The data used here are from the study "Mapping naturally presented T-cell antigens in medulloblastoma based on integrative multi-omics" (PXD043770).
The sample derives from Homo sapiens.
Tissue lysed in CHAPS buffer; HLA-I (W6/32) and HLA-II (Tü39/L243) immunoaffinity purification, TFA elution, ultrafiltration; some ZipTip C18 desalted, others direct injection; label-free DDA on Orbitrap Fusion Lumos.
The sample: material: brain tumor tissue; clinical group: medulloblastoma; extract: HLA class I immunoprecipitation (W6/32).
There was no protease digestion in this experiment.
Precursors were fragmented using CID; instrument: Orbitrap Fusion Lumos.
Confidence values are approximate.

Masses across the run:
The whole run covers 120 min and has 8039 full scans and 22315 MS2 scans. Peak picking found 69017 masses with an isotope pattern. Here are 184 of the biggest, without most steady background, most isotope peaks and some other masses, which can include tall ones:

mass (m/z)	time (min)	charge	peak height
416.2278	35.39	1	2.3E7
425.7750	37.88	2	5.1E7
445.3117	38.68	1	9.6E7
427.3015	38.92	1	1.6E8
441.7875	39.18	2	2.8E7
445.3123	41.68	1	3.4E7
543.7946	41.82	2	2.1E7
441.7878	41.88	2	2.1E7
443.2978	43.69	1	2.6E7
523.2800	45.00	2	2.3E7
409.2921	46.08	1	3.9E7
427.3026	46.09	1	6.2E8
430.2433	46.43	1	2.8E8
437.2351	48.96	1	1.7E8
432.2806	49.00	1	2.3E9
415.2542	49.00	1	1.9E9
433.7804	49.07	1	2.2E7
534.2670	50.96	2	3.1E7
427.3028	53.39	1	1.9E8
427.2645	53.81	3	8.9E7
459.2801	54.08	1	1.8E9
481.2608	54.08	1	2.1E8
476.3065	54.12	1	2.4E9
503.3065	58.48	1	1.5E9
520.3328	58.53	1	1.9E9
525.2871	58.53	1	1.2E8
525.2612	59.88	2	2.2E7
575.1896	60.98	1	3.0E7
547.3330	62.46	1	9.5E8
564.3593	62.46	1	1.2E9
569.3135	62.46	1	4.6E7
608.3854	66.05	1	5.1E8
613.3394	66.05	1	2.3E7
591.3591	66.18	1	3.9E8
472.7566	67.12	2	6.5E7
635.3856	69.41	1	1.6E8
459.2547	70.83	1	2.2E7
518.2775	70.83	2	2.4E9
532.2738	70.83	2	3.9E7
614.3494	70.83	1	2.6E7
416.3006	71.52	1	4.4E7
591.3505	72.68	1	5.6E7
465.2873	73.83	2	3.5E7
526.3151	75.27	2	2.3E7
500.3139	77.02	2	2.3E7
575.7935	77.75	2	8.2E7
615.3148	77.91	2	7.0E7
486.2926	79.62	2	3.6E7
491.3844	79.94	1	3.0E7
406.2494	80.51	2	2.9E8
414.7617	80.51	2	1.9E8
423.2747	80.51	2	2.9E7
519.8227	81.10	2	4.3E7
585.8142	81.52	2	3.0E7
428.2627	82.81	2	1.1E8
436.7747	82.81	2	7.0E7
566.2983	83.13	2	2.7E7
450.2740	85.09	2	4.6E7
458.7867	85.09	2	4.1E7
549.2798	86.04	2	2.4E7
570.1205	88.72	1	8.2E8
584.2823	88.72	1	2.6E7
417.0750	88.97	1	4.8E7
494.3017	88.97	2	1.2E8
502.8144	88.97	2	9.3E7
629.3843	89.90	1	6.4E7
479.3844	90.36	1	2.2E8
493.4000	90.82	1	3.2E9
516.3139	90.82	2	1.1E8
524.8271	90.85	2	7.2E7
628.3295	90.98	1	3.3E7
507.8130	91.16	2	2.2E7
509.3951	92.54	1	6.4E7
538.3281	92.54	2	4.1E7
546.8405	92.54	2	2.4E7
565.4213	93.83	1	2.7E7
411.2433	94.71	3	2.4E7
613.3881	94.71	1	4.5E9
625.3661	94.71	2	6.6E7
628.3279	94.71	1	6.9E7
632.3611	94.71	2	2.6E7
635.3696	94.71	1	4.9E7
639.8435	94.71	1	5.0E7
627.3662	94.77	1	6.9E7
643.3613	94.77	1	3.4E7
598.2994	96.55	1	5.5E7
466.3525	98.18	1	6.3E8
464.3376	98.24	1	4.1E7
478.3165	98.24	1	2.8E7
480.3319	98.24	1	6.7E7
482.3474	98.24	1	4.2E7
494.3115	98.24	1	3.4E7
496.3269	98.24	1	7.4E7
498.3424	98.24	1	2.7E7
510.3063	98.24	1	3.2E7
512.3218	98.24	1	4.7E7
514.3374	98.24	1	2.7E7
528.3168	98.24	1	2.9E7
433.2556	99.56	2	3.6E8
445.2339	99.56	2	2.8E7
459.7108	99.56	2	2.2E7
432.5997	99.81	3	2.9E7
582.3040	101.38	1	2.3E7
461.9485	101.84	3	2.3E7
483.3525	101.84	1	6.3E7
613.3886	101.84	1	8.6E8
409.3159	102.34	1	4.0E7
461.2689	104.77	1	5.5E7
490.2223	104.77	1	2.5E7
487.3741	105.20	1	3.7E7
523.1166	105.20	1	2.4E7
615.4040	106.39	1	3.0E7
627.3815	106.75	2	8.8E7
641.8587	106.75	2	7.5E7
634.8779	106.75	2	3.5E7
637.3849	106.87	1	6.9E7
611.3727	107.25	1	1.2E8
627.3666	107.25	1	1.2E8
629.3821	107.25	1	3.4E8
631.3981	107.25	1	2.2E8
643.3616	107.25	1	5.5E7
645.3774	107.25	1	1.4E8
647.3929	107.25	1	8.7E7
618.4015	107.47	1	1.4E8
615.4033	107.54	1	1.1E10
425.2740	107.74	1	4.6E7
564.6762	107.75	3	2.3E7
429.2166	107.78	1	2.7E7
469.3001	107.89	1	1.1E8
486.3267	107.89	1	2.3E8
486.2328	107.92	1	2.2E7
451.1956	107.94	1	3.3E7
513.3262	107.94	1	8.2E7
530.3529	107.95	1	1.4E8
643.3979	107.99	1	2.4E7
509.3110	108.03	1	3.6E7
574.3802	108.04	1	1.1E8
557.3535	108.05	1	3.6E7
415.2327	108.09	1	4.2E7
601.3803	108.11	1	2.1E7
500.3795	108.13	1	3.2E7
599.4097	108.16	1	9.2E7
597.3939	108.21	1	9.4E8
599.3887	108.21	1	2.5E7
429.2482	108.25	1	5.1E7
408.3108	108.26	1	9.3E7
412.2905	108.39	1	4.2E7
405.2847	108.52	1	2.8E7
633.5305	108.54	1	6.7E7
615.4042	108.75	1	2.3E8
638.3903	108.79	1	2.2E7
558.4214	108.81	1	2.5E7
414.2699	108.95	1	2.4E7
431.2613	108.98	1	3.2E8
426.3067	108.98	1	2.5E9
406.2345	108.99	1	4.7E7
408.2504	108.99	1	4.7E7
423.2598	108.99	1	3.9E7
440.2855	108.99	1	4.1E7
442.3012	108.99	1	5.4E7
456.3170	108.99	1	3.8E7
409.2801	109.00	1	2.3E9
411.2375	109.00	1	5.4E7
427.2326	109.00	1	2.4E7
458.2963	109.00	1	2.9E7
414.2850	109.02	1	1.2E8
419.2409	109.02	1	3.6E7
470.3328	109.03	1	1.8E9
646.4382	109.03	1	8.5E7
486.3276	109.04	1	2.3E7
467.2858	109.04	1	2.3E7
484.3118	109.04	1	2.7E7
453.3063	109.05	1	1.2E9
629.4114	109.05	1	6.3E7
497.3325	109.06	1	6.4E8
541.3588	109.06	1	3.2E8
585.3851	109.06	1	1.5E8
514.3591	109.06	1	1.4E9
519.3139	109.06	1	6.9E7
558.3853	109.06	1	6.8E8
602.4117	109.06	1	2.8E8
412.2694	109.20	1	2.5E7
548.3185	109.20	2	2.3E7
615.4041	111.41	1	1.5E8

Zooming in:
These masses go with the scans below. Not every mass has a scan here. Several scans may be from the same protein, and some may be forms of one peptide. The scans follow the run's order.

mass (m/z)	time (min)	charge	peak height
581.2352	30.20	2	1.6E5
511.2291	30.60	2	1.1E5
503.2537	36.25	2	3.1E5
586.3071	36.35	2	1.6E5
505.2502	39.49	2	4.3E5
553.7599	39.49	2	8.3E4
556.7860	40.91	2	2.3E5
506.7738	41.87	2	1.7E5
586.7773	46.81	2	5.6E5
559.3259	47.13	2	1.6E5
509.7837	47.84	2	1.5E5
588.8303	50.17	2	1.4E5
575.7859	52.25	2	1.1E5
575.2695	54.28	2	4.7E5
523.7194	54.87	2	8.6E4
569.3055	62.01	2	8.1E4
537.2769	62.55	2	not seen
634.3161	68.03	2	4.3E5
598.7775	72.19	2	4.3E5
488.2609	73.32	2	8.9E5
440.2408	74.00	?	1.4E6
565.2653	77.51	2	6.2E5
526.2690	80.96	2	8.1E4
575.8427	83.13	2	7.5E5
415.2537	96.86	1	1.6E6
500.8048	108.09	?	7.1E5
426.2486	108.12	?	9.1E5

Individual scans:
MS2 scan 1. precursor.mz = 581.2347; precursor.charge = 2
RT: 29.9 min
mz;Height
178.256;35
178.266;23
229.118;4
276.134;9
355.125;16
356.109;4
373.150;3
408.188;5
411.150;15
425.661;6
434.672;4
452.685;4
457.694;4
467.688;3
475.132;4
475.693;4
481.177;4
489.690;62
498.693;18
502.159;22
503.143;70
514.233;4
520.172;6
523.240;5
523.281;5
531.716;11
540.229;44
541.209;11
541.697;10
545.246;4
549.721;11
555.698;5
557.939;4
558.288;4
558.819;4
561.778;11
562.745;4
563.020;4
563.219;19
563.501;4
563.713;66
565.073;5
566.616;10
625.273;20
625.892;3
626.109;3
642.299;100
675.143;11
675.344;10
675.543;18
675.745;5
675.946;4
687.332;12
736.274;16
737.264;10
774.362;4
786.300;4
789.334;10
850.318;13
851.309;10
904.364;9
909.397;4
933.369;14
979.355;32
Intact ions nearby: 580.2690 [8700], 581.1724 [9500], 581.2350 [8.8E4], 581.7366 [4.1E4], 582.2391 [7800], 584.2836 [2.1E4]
Peaks accounted for: y3 +NQF = 408.188, y4 +H = 545.246, y5 +P = 642.299, y6 +M[+15.9949] = 789.334, y7 +D = 904.364, y7++ = 452.685, b4 = 520.172, b7++ +PHN = 434.672, b8++ +Q = 498.693, y2-H2O = 276.134, y5-NH3 = 625.273, b3-H2O = 355.125, b3-NH3 = 356.109, b4-H2O = 502.159, b4-NH3 = 503.143, b6-H2O = 736.274, b6-NH3 = 737.264, b7-H2O = 850.318, b7-NH3 = 851.309, b7-H2O++ = 425.661, b8-NH3 = 979.355, b8-H2O++ = 489.690
Top candidate: QEDM[+15.9949]PHNQF
ID confidence: 0.99
Close rivals: none in contention

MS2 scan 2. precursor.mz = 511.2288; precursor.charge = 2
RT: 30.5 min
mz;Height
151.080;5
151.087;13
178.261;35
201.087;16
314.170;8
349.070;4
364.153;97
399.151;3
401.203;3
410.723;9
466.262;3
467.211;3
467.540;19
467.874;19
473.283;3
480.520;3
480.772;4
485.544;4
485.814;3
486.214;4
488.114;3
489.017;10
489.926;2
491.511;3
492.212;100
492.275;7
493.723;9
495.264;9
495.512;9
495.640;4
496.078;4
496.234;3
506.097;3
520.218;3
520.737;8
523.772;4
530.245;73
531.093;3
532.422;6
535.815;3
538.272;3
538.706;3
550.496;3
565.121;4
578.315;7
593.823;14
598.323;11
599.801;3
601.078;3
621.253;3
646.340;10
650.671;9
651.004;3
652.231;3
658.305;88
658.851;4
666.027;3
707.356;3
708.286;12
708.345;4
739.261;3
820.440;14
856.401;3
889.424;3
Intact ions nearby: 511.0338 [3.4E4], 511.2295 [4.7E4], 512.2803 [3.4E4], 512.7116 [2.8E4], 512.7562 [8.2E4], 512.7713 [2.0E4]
Peaks accounted for: y3 +PTM[+15.9949] = 364.153, y4 +Q = 492.212, y5 +E = 621.253, y6 +S = 708.286, b2 +AE = 201.087, b3 +I = 314.170, b4 +S = 401.203, b5 +E = 530.245, b6 +Q = 658.305, b8 +PT = 856.401
Top candidate: AEISEQPTM[+15.9949]
ID confidence: 0.99
Close rivals: none in contention

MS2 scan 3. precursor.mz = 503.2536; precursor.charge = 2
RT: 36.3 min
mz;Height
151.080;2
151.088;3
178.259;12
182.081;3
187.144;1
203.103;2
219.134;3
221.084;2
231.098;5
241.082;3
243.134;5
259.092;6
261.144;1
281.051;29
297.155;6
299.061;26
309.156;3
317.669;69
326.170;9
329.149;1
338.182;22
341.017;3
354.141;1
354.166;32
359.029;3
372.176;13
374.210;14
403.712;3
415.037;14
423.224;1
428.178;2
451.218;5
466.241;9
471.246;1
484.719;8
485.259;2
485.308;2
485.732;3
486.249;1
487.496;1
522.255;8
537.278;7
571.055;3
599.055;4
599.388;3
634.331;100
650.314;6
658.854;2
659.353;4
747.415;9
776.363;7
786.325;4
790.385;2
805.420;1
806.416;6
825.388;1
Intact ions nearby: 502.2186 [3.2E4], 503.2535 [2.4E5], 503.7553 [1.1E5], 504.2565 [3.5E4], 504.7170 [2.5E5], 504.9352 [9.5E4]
Peaks accounted for: y1 +Y = 182.081, y2 +R = 338.182, y3 +Q = 466.241, y4 +A = 537.278, y5 +P = 634.331, y5++ = 317.669, y6 +L = 747.415, y6++ = 374.210, b2 +EE = 259.092, b3 +L = 372.176, y5-NH3++ = 309.156, b2-H2O = 241.082, b3-H2O = 354.166, b4-H2O = 451.218, b5-H2O = 522.255, b6-H2O = 650.314, b7-H2O = 806.416, b7-H2O++ = 403.712, a2 = 231.098, internal EL = 243.134, internal PAQ = 297.155
Top candidate: EELPAQRY
ID confidence: 0.99
Close rivals: none in contention

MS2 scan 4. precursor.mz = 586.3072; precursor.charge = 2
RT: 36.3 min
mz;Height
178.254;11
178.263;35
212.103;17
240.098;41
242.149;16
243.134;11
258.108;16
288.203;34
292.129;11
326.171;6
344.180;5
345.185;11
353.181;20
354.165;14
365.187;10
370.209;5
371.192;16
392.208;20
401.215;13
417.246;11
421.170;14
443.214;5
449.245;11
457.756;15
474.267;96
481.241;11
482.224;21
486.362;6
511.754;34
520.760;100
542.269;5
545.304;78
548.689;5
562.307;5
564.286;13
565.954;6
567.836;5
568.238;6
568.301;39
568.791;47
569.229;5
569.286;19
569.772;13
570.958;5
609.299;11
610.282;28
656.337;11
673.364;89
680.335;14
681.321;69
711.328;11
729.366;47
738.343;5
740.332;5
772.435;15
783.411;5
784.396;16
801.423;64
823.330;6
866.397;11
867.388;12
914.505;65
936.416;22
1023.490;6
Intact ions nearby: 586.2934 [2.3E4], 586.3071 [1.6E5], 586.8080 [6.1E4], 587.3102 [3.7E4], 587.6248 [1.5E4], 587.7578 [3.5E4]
Peaks accounted for: y2 +RL = 288.203, y3 +E = 417.246, y4 +G = 474.267, y5 +A = 545.304, y6 +Q = 673.364, y7 +Q = 801.423, y7++ = 401.215, y8 +I = 914.505, y8++ = 457.756, b2 +QE = 258.108, b3 +I = 371.192, b9++ = 520.760, y6-NH3 = 656.337, y7-H2O = 783.411, y7-NH3 = 784.396, y7-H2O++ = 392.208, y8-NH3++ = 449.245, b2-H2O = 240.098, b3-H2O = 353.181, b3-NH3 = 354.165, b4-H2O = 481.241, b4-NH3 = 482.224, b5-H2O = 609.299, b5-NH3 = 610.282, b6-H2O = 680.335, b6-NH3 = 681.321, b7-NH3 = 738.343, b8-H2O = 866.397, b8-NH3 = 867.388, b9-NH3 = 1023.490, b9-H2O++ = 511.754, internal IQ = 242.149, internal EI = 243.134, internal IQQ = 370.209
Top candidate: QEIQQAGERL
ID confidence: 0.99
Close rivals: none in contention

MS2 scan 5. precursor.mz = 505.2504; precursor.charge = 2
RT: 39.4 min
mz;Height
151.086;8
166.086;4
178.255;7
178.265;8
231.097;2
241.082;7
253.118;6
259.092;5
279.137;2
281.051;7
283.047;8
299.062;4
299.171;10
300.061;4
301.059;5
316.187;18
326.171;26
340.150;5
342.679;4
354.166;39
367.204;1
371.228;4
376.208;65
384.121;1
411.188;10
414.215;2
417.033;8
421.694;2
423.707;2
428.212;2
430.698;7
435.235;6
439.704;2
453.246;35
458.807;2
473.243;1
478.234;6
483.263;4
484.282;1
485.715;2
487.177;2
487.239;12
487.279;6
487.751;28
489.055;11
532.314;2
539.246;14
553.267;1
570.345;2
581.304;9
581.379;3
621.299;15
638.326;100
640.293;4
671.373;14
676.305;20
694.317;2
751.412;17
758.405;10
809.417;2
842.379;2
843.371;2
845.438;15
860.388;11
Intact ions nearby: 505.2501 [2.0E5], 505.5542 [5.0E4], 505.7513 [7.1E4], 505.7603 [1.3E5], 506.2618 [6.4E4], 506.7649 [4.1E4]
Peaks accounted for: y3 +PSL = 316.187, y4 +H = 453.246, y5 +Q = 581.304, y6 +G = 638.326, y7 +I = 751.412, y7++ = 376.208, b2 +EE = 259.092, b6 = 694.317, b8++ +PS = 439.704, y4-H2O = 435.235, y6-NH3 = 621.299, y7-H2O++ = 367.204, b2-H2O = 241.082, b3-H2O = 354.166, b4-H2O = 411.188, b5-H2O = 539.246, b6-H2O = 676.305, b8-H2O = 860.388, b8-H2O++ = 430.698, a2 = 231.097, internal IGQ = 299.171, internal EIGQ = 428.212
Top candidate: EEIGQHPSL
ID confidence: 0.99
Close rivals: none in contention

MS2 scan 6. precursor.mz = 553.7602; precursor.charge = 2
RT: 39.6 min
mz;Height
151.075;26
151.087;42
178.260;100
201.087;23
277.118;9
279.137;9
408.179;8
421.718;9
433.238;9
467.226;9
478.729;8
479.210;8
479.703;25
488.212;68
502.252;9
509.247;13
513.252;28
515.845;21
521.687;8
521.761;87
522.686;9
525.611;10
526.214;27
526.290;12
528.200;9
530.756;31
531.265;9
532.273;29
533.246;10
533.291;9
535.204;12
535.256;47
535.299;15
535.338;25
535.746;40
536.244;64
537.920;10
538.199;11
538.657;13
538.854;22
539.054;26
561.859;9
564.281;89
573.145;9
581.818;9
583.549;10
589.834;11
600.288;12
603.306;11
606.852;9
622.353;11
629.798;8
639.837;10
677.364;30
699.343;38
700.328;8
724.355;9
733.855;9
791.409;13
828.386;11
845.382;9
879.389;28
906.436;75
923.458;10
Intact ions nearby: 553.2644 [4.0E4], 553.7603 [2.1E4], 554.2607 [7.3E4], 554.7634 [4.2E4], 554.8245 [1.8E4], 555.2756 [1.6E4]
Peaks accounted for: y2 +M[+15.9949]L = 279.137, y3 +E = 408.179, y4 +R = 564.281, y5 +I = 677.364, y6 +N = 791.409, y7 +D = 906.436, b2 +AE = 201.087, b6 = 699.343, b7 +E = 828.386, b8++ +M[+15.9949] = 488.212, b5-NH3 = 526.214, b8-H2O++ = 479.210, b8-NH3++ = 479.703, p-CH4SO++ = 521.761
Top candidate: AEDNIREM[+15.9949]L
ID confidence: 0.99
Close rivals: none in contention

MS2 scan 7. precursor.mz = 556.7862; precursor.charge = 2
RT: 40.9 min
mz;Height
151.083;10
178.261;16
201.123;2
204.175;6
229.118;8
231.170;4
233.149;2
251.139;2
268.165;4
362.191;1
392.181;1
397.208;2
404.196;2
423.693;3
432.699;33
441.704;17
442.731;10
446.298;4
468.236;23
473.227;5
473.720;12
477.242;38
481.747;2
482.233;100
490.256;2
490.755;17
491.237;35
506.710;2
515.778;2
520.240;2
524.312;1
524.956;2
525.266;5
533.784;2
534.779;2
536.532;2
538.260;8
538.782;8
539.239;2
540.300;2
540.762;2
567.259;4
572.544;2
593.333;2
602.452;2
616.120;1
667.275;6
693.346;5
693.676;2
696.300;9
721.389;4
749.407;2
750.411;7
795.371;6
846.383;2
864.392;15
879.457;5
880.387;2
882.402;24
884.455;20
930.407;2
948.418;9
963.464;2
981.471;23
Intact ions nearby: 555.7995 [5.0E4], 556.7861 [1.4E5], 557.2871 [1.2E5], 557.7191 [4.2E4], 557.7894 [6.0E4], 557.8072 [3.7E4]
Peaks accounted for: y2 +VL = 231.170, y4 +KS = 446.298, y5 +M[+15.9949] = 593.333, y6 +Q = 721.389, y7 +Y = 884.455, y7++ = 442.731, b2 +VE = 229.118, b3 +Y = 392.181, b4 +Q = 520.240, b5 +M[+15.9949] = 667.275, b6 +K = 795.371, b7 +S = 882.402, b7++ = 441.704, b8 +V = 981.471, b8++ = 491.237, b7-H2O = 864.392, b7-H2O++ = 432.699, b8-H2O = 963.464, b8-H2O++ = 482.233, a2 = 201.123, internal QM[+15.9949]K = 404.196, internal YQM[+15.9949]K = 567.259
Top candidate: VEYQM[+15.9949]KSVL
ID confidence: 0.99
Close rivals: none in contention

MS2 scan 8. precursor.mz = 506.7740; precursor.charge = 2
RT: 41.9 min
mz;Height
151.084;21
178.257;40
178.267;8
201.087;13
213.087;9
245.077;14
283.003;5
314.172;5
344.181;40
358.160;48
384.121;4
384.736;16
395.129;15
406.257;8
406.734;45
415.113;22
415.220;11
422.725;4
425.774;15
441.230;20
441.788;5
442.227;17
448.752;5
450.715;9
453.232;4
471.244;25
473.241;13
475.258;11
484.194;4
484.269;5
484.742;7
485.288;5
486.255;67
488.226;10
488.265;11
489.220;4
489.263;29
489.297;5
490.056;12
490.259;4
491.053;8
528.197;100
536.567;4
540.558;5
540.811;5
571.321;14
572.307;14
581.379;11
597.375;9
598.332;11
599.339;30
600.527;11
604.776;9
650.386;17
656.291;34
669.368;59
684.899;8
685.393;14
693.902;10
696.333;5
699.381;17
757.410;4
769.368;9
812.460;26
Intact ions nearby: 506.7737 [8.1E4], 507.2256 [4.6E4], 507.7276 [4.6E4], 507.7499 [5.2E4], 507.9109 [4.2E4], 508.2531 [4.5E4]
Peaks accounted for: y3 +PDL = 344.181, y4 +A = 415.220, y5 +R = 571.321, y6 +Q = 699.381, y7 +L = 812.460, y7++ = 406.734, b2 +AE = 201.087, b3 +L = 314.172, b4 +Q = 442.227, b5 +R = 598.332, b6 +A = 669.368, b8++ +PD = 441.230
Top candidate: AELQRAPDL
ID confidence: 0.99
Close rivals: none in contention

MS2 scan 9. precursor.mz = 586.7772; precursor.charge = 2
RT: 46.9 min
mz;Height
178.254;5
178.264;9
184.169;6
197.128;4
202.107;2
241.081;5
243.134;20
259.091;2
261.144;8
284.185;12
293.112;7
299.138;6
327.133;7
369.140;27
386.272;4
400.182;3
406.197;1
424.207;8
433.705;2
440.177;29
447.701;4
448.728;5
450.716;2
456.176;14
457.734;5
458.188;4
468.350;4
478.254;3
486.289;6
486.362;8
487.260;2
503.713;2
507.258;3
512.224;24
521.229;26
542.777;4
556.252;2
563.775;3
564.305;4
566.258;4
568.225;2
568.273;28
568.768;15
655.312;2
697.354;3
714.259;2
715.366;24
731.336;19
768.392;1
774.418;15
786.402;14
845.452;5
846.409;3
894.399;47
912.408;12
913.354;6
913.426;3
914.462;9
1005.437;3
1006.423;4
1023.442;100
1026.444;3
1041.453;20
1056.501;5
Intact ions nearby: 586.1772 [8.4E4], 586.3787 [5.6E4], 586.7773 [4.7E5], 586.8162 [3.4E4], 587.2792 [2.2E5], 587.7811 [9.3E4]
Peaks accounted for: y2 +EL = 261.144, y3 +Y = 424.207, y5 +KY = 715.366, y6 +A = 786.402, y7 +Q = 914.462, y7++ = 457.734, b2 +EE = 259.091, b4 +QA = 458.188, b7 +KYY = 912.408, b8 +E = 1041.453, b8++ = 521.229, y2-H2O = 243.134, y3-H2O = 406.197, y5-H2O = 697.354, y6-H2O = 768.392, y7-H2O++ = 448.728, b2-H2O = 241.081, b3-H2O = 369.140, b4-H2O = 440.177, b5-H2O = 568.273, b6-H2O = 731.336, b7-H2O = 894.399, b7-H2O++ = 447.701, b8-H2O = 1023.442, b8-H2O++ = 512.224, internal YE = 293.112, internal YY-CO = 299.138, internal YY = 327.133, internal YYE = 456.176
Top candidate: EEQAKYYEL
ID confidence: 0.99
Close rivals: none in contention

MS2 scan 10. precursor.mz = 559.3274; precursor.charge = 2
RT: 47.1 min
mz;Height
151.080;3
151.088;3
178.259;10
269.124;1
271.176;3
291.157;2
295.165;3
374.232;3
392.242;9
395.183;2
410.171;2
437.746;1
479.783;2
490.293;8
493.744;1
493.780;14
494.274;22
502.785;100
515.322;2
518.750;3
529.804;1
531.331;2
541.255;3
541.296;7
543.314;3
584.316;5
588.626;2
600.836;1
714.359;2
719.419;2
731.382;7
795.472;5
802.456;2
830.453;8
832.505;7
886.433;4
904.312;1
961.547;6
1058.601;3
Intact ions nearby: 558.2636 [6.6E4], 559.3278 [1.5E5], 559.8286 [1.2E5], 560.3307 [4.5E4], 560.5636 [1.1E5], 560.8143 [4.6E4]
Peaks accounted for: y7 = 832.505, y8 +E = 961.547, b5 = 584.316, b6 +F = 731.382, b7 +V = 830.453, b8++ +R = 493.780, y2-NH3 = 271.176, b2-NH3 = 269.124, b6-NH3 = 714.359, a7 = 802.456
Top candidate: REAQVFVRL
ID confidence: 0.99
Close rivals: none in contention

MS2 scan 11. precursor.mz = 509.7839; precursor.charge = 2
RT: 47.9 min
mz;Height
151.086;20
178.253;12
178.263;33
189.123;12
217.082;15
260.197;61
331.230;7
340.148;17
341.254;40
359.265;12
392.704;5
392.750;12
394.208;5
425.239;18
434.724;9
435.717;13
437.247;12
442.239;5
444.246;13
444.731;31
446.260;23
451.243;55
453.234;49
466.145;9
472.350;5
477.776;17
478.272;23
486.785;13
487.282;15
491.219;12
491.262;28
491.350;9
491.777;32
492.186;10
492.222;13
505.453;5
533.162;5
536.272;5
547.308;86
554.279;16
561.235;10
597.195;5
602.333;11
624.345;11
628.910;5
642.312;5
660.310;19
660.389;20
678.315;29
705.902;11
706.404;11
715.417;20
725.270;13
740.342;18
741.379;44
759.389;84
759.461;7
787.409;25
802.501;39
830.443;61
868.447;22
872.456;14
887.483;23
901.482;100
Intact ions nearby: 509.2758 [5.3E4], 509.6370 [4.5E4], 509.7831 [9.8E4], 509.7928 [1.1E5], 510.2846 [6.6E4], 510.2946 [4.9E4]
Peaks accounted for: y2 +AV = 189.123, y6 = 678.315, b3 +KLV = 341.254, b5 +NM[+15.9949] = 602.333, b6 +L = 715.417, b7 +D = 830.443, b8 +A = 901.482, b8++ = 451.243, y8-H2O = 872.456, b8-H2O++ = 442.239
Top candidate: KLVNM[+15.9949]LDAV
ID confidence: 0.99
Close rivals: none in contention
Probable second peptide in the scan: EEVITDAKL, 2+, precursor 509.28. Ions: y2 = 260.197, y4 = 446.260, y5 = 547.308, y6 = 660.389, y7 = 759.461

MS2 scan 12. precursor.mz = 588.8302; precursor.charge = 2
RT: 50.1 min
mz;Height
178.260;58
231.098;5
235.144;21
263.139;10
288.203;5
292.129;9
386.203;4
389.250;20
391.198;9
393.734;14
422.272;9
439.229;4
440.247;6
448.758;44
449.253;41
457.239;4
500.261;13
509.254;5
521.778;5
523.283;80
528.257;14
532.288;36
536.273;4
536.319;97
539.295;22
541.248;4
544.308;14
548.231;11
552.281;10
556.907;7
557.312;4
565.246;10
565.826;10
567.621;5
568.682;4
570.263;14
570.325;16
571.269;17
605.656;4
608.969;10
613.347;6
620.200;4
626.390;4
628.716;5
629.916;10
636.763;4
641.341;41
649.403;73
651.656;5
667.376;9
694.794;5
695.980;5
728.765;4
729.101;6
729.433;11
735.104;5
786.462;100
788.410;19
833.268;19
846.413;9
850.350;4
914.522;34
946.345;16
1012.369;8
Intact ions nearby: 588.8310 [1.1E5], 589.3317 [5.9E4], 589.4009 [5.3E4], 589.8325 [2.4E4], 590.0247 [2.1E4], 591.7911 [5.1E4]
Peaks accounted for: y2 +RI = 288.203, y3 +T = 389.250, y4 +F = 536.319, y5 +L = 649.403, y6 +H = 786.462, y6++ = 393.734, y7 +Q = 914.522, y8++ +Y = 539.295, b2 +VY = 263.139, b3 +Q = 391.198, b4 +H = 528.257, b5 +L = 641.341, b6 +F = 788.410, b8++ +TR = 523.283, y7-H2O++ = 448.758, y7-NH3++ = 449.253, a2 = 235.144, a4 = 500.261, a5 = 613.347, internal YQ = 292.129
Top candidate: VYQHLFTRI
ID confidence: 0.99
Close rivals: none in contention

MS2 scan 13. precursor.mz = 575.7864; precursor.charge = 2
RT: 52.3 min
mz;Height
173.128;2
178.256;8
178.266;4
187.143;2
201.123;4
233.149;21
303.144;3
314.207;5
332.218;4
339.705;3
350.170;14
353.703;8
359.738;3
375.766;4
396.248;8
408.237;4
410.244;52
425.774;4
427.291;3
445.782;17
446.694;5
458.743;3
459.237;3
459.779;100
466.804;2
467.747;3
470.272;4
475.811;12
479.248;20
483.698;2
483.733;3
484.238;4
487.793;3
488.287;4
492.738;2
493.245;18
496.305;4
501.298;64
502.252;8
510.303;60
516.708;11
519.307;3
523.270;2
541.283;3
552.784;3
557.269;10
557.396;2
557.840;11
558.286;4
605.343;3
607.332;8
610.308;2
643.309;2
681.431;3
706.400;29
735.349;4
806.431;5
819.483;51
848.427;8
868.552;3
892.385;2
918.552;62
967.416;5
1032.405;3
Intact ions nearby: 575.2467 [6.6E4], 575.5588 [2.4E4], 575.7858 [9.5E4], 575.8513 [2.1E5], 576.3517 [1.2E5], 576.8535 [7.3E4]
Peaks accounted for: y2 +HF = 303.144, y6 = 806.431, y7++ +Q = 467.747, b6 = 735.349, b7 +I = 848.427, b8++ +H = 493.245, y7-H2O++ = 458.743, y7-NH3++ = 459.237, y8-H2O++ = 523.270, b8-H2O++ = 484.238
Top candidate: SEQSFRIHF
ID confidence: 0.90
Close rivals: none in contention
Probable second peptide in the scan: AEIRHVLVTL, 2+, precursor 575.85. Ions: y2 = 233.149, y3 = 332.218, b4 = 470.272, b5 = 607.332, y6 = 681.431, b6 = 706.400, b7 = 819.483, b8 = 918.552

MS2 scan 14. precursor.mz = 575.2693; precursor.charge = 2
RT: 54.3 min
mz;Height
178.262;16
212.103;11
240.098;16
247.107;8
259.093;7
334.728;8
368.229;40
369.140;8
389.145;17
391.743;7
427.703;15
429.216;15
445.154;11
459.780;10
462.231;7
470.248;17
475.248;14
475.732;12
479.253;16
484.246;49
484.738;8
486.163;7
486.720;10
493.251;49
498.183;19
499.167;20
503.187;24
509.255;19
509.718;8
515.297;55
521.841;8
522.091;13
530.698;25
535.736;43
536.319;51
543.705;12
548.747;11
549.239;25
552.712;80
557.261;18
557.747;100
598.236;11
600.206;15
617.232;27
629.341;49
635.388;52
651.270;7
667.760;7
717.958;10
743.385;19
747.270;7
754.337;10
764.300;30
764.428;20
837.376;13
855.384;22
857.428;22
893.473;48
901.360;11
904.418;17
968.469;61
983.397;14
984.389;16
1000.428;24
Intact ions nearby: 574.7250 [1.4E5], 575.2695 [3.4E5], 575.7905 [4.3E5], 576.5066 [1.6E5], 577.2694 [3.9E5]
Peaks accounted for: y3 +HVL = 368.229, y4 +F = 515.297, y5 +N = 629.341, y6 +N = 743.385, y7 +N = 857.428, y7++ = 429.216, b8++ = 509.718, b3-H2O = 389.145, b4-H2O = 503.187, b5-H2O = 617.232, b6-H2O = 764.300, b7-H2O = 901.360, b8-H2O = 1000.428
Top candidate: EYNNNFHVL
ID confidence: 0.99
Close rivals: none in contention
Probable second peptide in the scan: QEEEVRTLF, 2+, precursor 575.79. Ions: y4 = 536.319, y5 = 635.388, y6 = 764.428, y7 = 893.473

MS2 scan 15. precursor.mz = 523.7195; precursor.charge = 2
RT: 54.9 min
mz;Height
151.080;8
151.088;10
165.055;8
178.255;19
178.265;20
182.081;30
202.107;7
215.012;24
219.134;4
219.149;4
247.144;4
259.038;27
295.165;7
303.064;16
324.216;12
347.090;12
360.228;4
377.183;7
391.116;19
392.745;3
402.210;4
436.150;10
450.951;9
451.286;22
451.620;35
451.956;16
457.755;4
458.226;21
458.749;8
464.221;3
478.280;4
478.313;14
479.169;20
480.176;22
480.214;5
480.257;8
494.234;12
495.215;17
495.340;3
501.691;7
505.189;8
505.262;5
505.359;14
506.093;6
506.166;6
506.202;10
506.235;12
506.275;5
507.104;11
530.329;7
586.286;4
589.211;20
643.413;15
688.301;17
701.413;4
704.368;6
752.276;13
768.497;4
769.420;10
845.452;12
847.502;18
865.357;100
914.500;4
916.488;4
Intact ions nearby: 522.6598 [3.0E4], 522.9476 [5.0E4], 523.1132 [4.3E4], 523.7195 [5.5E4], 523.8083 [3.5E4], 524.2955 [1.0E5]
Peaks accounted for: y1 +Y = 182.081, y2 +L = 295.165, y3 +Y = 458.226, y4 +Q = 586.286, b5 = 589.211, b6 +Y = 752.276, b7 +L = 865.357
Top candidate: DESEQYLY
ID confidence: 0.98
Close rivals: none in contention

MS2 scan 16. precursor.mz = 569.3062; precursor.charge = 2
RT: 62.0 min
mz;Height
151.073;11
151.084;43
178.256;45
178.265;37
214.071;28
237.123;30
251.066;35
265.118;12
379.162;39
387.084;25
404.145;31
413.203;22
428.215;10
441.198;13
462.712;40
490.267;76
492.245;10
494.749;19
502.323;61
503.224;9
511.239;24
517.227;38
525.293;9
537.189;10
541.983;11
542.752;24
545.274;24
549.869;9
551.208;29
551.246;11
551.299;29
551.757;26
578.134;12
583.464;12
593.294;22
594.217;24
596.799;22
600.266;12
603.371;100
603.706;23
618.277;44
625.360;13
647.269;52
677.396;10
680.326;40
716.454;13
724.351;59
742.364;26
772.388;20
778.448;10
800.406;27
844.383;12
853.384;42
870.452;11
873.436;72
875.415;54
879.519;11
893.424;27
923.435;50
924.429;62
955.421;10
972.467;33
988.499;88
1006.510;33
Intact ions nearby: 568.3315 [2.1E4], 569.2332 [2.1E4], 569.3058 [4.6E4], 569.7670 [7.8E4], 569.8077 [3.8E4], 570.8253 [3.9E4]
Peaks accounted for: y4 = 502.323, y5 +T = 603.371, y6 +L = 716.454, y7 +Y = 879.519, b7 = 893.424, b8 +L = 1006.510, b3-H2O = 404.145, b4-H2O = 517.227, b5-H2O = 618.277, b7-H2O = 875.415, b8-H2O = 988.499, b8-H2O++ = 494.749
Top candidate: EEYLTKELL
ID confidence: 0.99
Close rivals: none in contention

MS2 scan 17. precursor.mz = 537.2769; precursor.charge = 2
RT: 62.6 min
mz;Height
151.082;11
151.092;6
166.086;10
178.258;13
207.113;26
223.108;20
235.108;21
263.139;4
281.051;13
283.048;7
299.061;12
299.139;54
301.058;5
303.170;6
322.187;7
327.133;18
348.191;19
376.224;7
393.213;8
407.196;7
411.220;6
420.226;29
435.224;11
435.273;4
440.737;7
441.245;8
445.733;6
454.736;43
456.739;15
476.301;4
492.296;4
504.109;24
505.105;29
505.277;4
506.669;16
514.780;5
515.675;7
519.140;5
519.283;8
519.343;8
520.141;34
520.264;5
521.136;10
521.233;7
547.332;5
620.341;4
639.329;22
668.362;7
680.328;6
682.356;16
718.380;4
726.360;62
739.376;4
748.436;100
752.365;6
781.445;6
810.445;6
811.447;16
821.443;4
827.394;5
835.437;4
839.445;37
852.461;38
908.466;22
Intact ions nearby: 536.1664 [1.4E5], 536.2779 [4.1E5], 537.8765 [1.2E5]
Peaks accounted for: y1 +F = 166.086, y2 +R = 322.187, y3 +L = 435.273, y5 +GM[+15.9949] = 639.329, y6 +S = 726.360, y7 +L = 839.445, y7++ = 420.226, b2 +AY = 235.108, b3 +L = 348.191, b4 +S = 435.224, b7 +GM[+15.9949]L = 752.365, b8 +R = 908.466, b8++ = 454.736, y7-H2O++ = 411.220, b8-H2O++ = 445.733, a2 = 207.113, p-CH4SO++ = 505.277
Top candidate: AYLSGM[+15.9949]LRF
ID confidence: 0.99
Close rivals: none in contention
Probable second peptide in the scan: YYKNIGLGF, 2+, precursor 537.78. Ions: y2 = 223.108, b2 = 327.133, y4 = 393.213, y6 = 620.341, b5 = 682.356, b6 = 739.376, y7 = 748.436, b7 = 852.461

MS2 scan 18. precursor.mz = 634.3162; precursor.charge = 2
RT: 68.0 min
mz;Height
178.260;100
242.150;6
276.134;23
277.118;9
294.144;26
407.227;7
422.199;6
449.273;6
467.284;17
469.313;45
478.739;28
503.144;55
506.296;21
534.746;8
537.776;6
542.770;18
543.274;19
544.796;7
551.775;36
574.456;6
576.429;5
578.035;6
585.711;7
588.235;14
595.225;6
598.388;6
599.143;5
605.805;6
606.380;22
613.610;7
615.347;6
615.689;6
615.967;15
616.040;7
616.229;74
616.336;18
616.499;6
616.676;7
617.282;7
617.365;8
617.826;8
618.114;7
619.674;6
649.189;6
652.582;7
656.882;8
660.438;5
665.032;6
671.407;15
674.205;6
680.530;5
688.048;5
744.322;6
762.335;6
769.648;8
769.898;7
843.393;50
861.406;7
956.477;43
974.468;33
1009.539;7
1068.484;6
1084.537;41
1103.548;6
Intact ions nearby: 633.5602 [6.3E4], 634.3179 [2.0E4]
Peaks accounted for: y2 +QF = 294.144, y3 +L = 407.227, y4 +V = 506.296, y8 = 1009.539, b6 = 762.335, b7 +V = 861.406, b9++ +LQ = 551.775, y2-H2O = 276.134, y2-NH3 = 277.118, y5-NH3 = 617.365, b4-H2O = 503.144, b5-H2O = 616.229, b6-H2O = 744.322, b7-H2O = 843.393, b7-H2O++ = 422.199, b8-H2O = 956.477, b8-H2O++ = 478.739, b9-H2O = 1084.537, b9-H2O++ = 542.770, internal LQ = 242.150, internal KVLQ = 469.313, b9-H2O++ isotope = 543.274
Top candidate: EEM[+15.9949]DLKVLQF
ID confidence: 0.99
Close rivals: none in contention

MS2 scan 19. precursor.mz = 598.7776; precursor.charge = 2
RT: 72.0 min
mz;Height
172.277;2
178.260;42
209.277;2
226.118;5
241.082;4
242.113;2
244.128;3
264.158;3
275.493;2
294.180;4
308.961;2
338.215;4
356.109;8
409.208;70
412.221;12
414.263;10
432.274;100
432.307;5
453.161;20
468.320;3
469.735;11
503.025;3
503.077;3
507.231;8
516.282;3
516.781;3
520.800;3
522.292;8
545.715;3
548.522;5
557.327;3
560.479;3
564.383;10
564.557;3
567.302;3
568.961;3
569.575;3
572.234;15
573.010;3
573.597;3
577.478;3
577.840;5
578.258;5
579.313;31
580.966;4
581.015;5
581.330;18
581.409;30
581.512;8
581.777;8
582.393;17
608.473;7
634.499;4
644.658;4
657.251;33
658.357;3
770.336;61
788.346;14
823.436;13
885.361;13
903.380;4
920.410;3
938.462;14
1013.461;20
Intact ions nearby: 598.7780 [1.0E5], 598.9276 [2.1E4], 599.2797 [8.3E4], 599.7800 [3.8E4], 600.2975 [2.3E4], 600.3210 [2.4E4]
Peaks accounted for: y2 +KF = 294.180, y3 +D = 409.208, y4 +L = 522.292, y5 +G = 579.313, y7 +PF = 823.436, y7++ = 412.221, y8 +D = 938.462, y8++ = 469.735, b7 = 788.346, b8 +D = 903.380, b2-H2O = 241.082, b3-H2O = 356.109, b4-H2O = 453.161, b6-H2O = 657.251, b7-H2O = 770.336, b8-H2O = 885.361, b9-H2O = 1013.461, b9-H2O++ = 507.231, internal DK = 244.128, internal PFGLDK = 658.357
Top candidate: EEDPFGLDKF
ID confidence: 0.99
Close rivals: none in contention

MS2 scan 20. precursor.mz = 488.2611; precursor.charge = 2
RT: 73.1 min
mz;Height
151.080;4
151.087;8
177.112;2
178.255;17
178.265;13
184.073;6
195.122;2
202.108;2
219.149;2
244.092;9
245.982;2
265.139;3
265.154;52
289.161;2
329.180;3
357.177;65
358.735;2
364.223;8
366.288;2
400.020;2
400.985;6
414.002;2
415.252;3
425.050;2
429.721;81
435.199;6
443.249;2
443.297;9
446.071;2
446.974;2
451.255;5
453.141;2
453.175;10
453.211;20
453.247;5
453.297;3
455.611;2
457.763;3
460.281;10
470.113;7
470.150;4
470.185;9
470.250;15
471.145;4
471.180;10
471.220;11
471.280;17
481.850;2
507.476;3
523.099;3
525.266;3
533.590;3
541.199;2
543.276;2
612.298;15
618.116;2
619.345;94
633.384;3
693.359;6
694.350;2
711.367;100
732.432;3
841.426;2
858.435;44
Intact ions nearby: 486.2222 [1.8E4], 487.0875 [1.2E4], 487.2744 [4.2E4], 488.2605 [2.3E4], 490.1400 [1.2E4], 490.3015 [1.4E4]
Peaks accounted for: y2 +FV = 265.154, y3 +V = 364.223, y4 +S = 451.255, y6 +PA = 619.345, y7 +I = 732.432, b2 +NE = 244.092, b3 +I = 357.177, b5 +PA = 525.266, b6 +S = 612.298, b7 +V = 711.367, b8 +F = 858.435, b7-H2O = 693.359, a3 = 329.180
Top candidate: NEIPASVFV
ID confidence: 0.99
Close rivals: none in contention

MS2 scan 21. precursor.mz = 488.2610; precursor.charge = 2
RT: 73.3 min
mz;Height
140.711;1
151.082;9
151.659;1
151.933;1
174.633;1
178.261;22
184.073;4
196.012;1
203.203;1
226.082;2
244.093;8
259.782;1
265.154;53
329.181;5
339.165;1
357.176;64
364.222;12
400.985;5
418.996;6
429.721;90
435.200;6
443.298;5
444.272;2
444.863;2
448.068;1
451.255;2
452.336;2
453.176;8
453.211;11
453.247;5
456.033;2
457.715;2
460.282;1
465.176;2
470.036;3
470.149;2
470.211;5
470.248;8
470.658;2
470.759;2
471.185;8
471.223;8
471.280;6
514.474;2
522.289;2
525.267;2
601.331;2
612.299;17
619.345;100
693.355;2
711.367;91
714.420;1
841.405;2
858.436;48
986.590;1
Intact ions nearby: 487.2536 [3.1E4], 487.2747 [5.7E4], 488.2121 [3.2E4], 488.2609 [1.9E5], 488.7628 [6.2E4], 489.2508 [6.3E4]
The same precursor as scan 20 and at about the same time. Recurring here: that scan's b5, b6, b7, b8, y2, y3, y4 and y6.
Peaks accounted for: y2 +FV = 265.154, y3 +V = 364.222, y4 +S = 451.255, y5 +A = 522.289, y6 +P = 619.345, b2 +NE = 244.093, b3 +I = 357.176, b5 +PA = 525.267, b6 +S = 612.299, b7 +V = 711.367, b8 +F = 858.436, y6-H2O = 601.331, y7-H2O = 714.420, b2-H2O = 226.082, b3-H2O = 339.165, b7-H2O = 693.355, b8-NH3 = 841.405, a3 = 329.181
Top candidate: NEIPASVFV
ID confidence: 0.99
Close rivals: none in contention

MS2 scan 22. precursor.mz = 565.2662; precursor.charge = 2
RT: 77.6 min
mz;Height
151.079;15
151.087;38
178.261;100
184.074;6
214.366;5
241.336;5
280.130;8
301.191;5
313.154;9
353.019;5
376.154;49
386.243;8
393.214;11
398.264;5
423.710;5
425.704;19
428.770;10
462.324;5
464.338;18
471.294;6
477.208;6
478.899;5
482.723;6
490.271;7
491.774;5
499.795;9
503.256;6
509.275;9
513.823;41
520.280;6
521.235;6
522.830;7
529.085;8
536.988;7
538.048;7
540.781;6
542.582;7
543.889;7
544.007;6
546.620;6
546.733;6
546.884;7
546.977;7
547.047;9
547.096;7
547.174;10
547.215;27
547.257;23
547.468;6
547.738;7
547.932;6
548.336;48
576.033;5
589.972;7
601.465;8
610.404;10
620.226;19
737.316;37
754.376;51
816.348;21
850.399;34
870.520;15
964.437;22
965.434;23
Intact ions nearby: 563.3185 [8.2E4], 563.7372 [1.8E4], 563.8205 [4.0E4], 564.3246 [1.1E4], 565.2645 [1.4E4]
Peaks accounted for: y2 +NF = 280.130, y3 +L = 393.214, y6 +PTY = 754.376, b3 +M[+15.9949]EV = 376.154, b6 +PTY = 737.316, b7 +L = 850.399, b8 +N = 964.437, b8 isotope = 965.434
Top candidate: M[+15.9949]EVPTYLNF
ID confidence: 0.99
Close rivals: none in contention

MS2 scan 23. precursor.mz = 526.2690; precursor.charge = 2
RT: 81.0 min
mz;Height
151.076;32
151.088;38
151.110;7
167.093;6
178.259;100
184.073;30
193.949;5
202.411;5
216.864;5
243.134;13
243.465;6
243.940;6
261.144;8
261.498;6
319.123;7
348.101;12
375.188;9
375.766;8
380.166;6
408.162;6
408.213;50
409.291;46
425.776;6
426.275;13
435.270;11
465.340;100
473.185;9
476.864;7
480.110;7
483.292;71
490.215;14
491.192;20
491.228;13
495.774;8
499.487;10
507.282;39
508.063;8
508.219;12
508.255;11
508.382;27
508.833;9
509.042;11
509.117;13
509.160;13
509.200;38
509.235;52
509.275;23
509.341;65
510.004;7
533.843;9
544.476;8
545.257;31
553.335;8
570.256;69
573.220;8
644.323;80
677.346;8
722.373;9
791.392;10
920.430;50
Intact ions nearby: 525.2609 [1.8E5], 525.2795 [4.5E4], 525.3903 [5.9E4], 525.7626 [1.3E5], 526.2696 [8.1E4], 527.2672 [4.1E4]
Peaks accounted for: y2 +EI = 261.144, y3 +F = 408.213, y4 +V = 507.282, y6 +SQ = 722.373, b5 = 545.257, b6 +V = 644.323, b7 +F = 791.392, b8 +E = 920.430, y2-H2O = 243.134
Top candidate: SEISQVFEI
ID confidence: 0.99
Close rivals: none in contention

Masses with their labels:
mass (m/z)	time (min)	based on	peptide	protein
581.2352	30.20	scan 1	QEDM[+15.9949]PHNQF	LAPTM5
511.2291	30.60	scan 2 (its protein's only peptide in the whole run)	AEISEQPTM[+15.9949]	RAPH1 (rests on one peptide)
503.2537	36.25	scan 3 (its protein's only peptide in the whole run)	EELPAQRY	SMURF1 (rests on one peptide)
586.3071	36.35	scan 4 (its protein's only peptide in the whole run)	QEIQQAGERL	NUP93 (rests on one peptide)
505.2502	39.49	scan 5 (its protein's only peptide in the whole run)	EEIGQHPSL	ACVR2B (or a close relative) (rests on one peptide)
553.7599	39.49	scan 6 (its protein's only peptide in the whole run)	AEDNIREM[+15.9949]L	PFDN1 (rests on one peptide)
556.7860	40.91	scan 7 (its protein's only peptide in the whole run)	VEYQM[+15.9949]KSVL	SON (rests on one peptide)
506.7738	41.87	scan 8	AELQRAPDL	NLRC5
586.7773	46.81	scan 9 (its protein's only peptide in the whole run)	EEQAKYYEL	TCF7L2 (or a close relative) (rests on one peptide)
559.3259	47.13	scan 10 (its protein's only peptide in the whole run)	REAQVFVRL	UNC13D (rests on one peptide)
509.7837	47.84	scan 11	KLVNM[+15.9949]LDAV	CAVIN2
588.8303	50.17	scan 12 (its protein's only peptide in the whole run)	VYQHLFTRI	AP5Z1 (rests on one peptide)
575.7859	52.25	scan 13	SEQSFRIHF	NLRC5
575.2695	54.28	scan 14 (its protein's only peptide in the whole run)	EYNNNFHVL	IPMK (rests on one peptide)
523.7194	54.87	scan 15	DESEQYLY	KIFAP3
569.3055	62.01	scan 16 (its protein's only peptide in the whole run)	EEYLTKELL	BAG3 (rests on one peptide)
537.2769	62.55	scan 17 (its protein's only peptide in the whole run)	AYLSGM[+15.9949]LRF	SRP68 (rests on one peptide)
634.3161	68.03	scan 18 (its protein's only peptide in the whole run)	EEM[+15.9949]DLKVLQF	RNF40 (rests on one peptide)
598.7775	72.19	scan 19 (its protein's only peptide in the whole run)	EEDPFGLDKF	SNW1 (rests on one peptide)
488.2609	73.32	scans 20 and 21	NEIPASVFV	CAVIN2
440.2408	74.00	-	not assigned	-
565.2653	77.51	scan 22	M[+15.9949]EVPTYLNF	LAPTM5
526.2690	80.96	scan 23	SEISQVFEI	STAU1
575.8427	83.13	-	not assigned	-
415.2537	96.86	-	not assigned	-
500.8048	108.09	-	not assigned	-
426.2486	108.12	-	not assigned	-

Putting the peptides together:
- Scans 1 and 22: 2 peptides of Lysosomal-associated transmembrane protein 5 (LAPTM5, Q13571). These scans cover residues 156-164 and 176-184 of its 262 residues.
- Scans 8 and 13: 2 peptides of Protein NLRC5 (NLRC5, Q86WI3). These scans cover residues 822-830 and 1310-1318 of its 1866 residues.
- Scans 11, 20 and 21: 2 peptides of Caveolae-associated protein 2 (CAVIN2, O95810). These scans cover residues 64-72 and 164-172 of its 425 residues.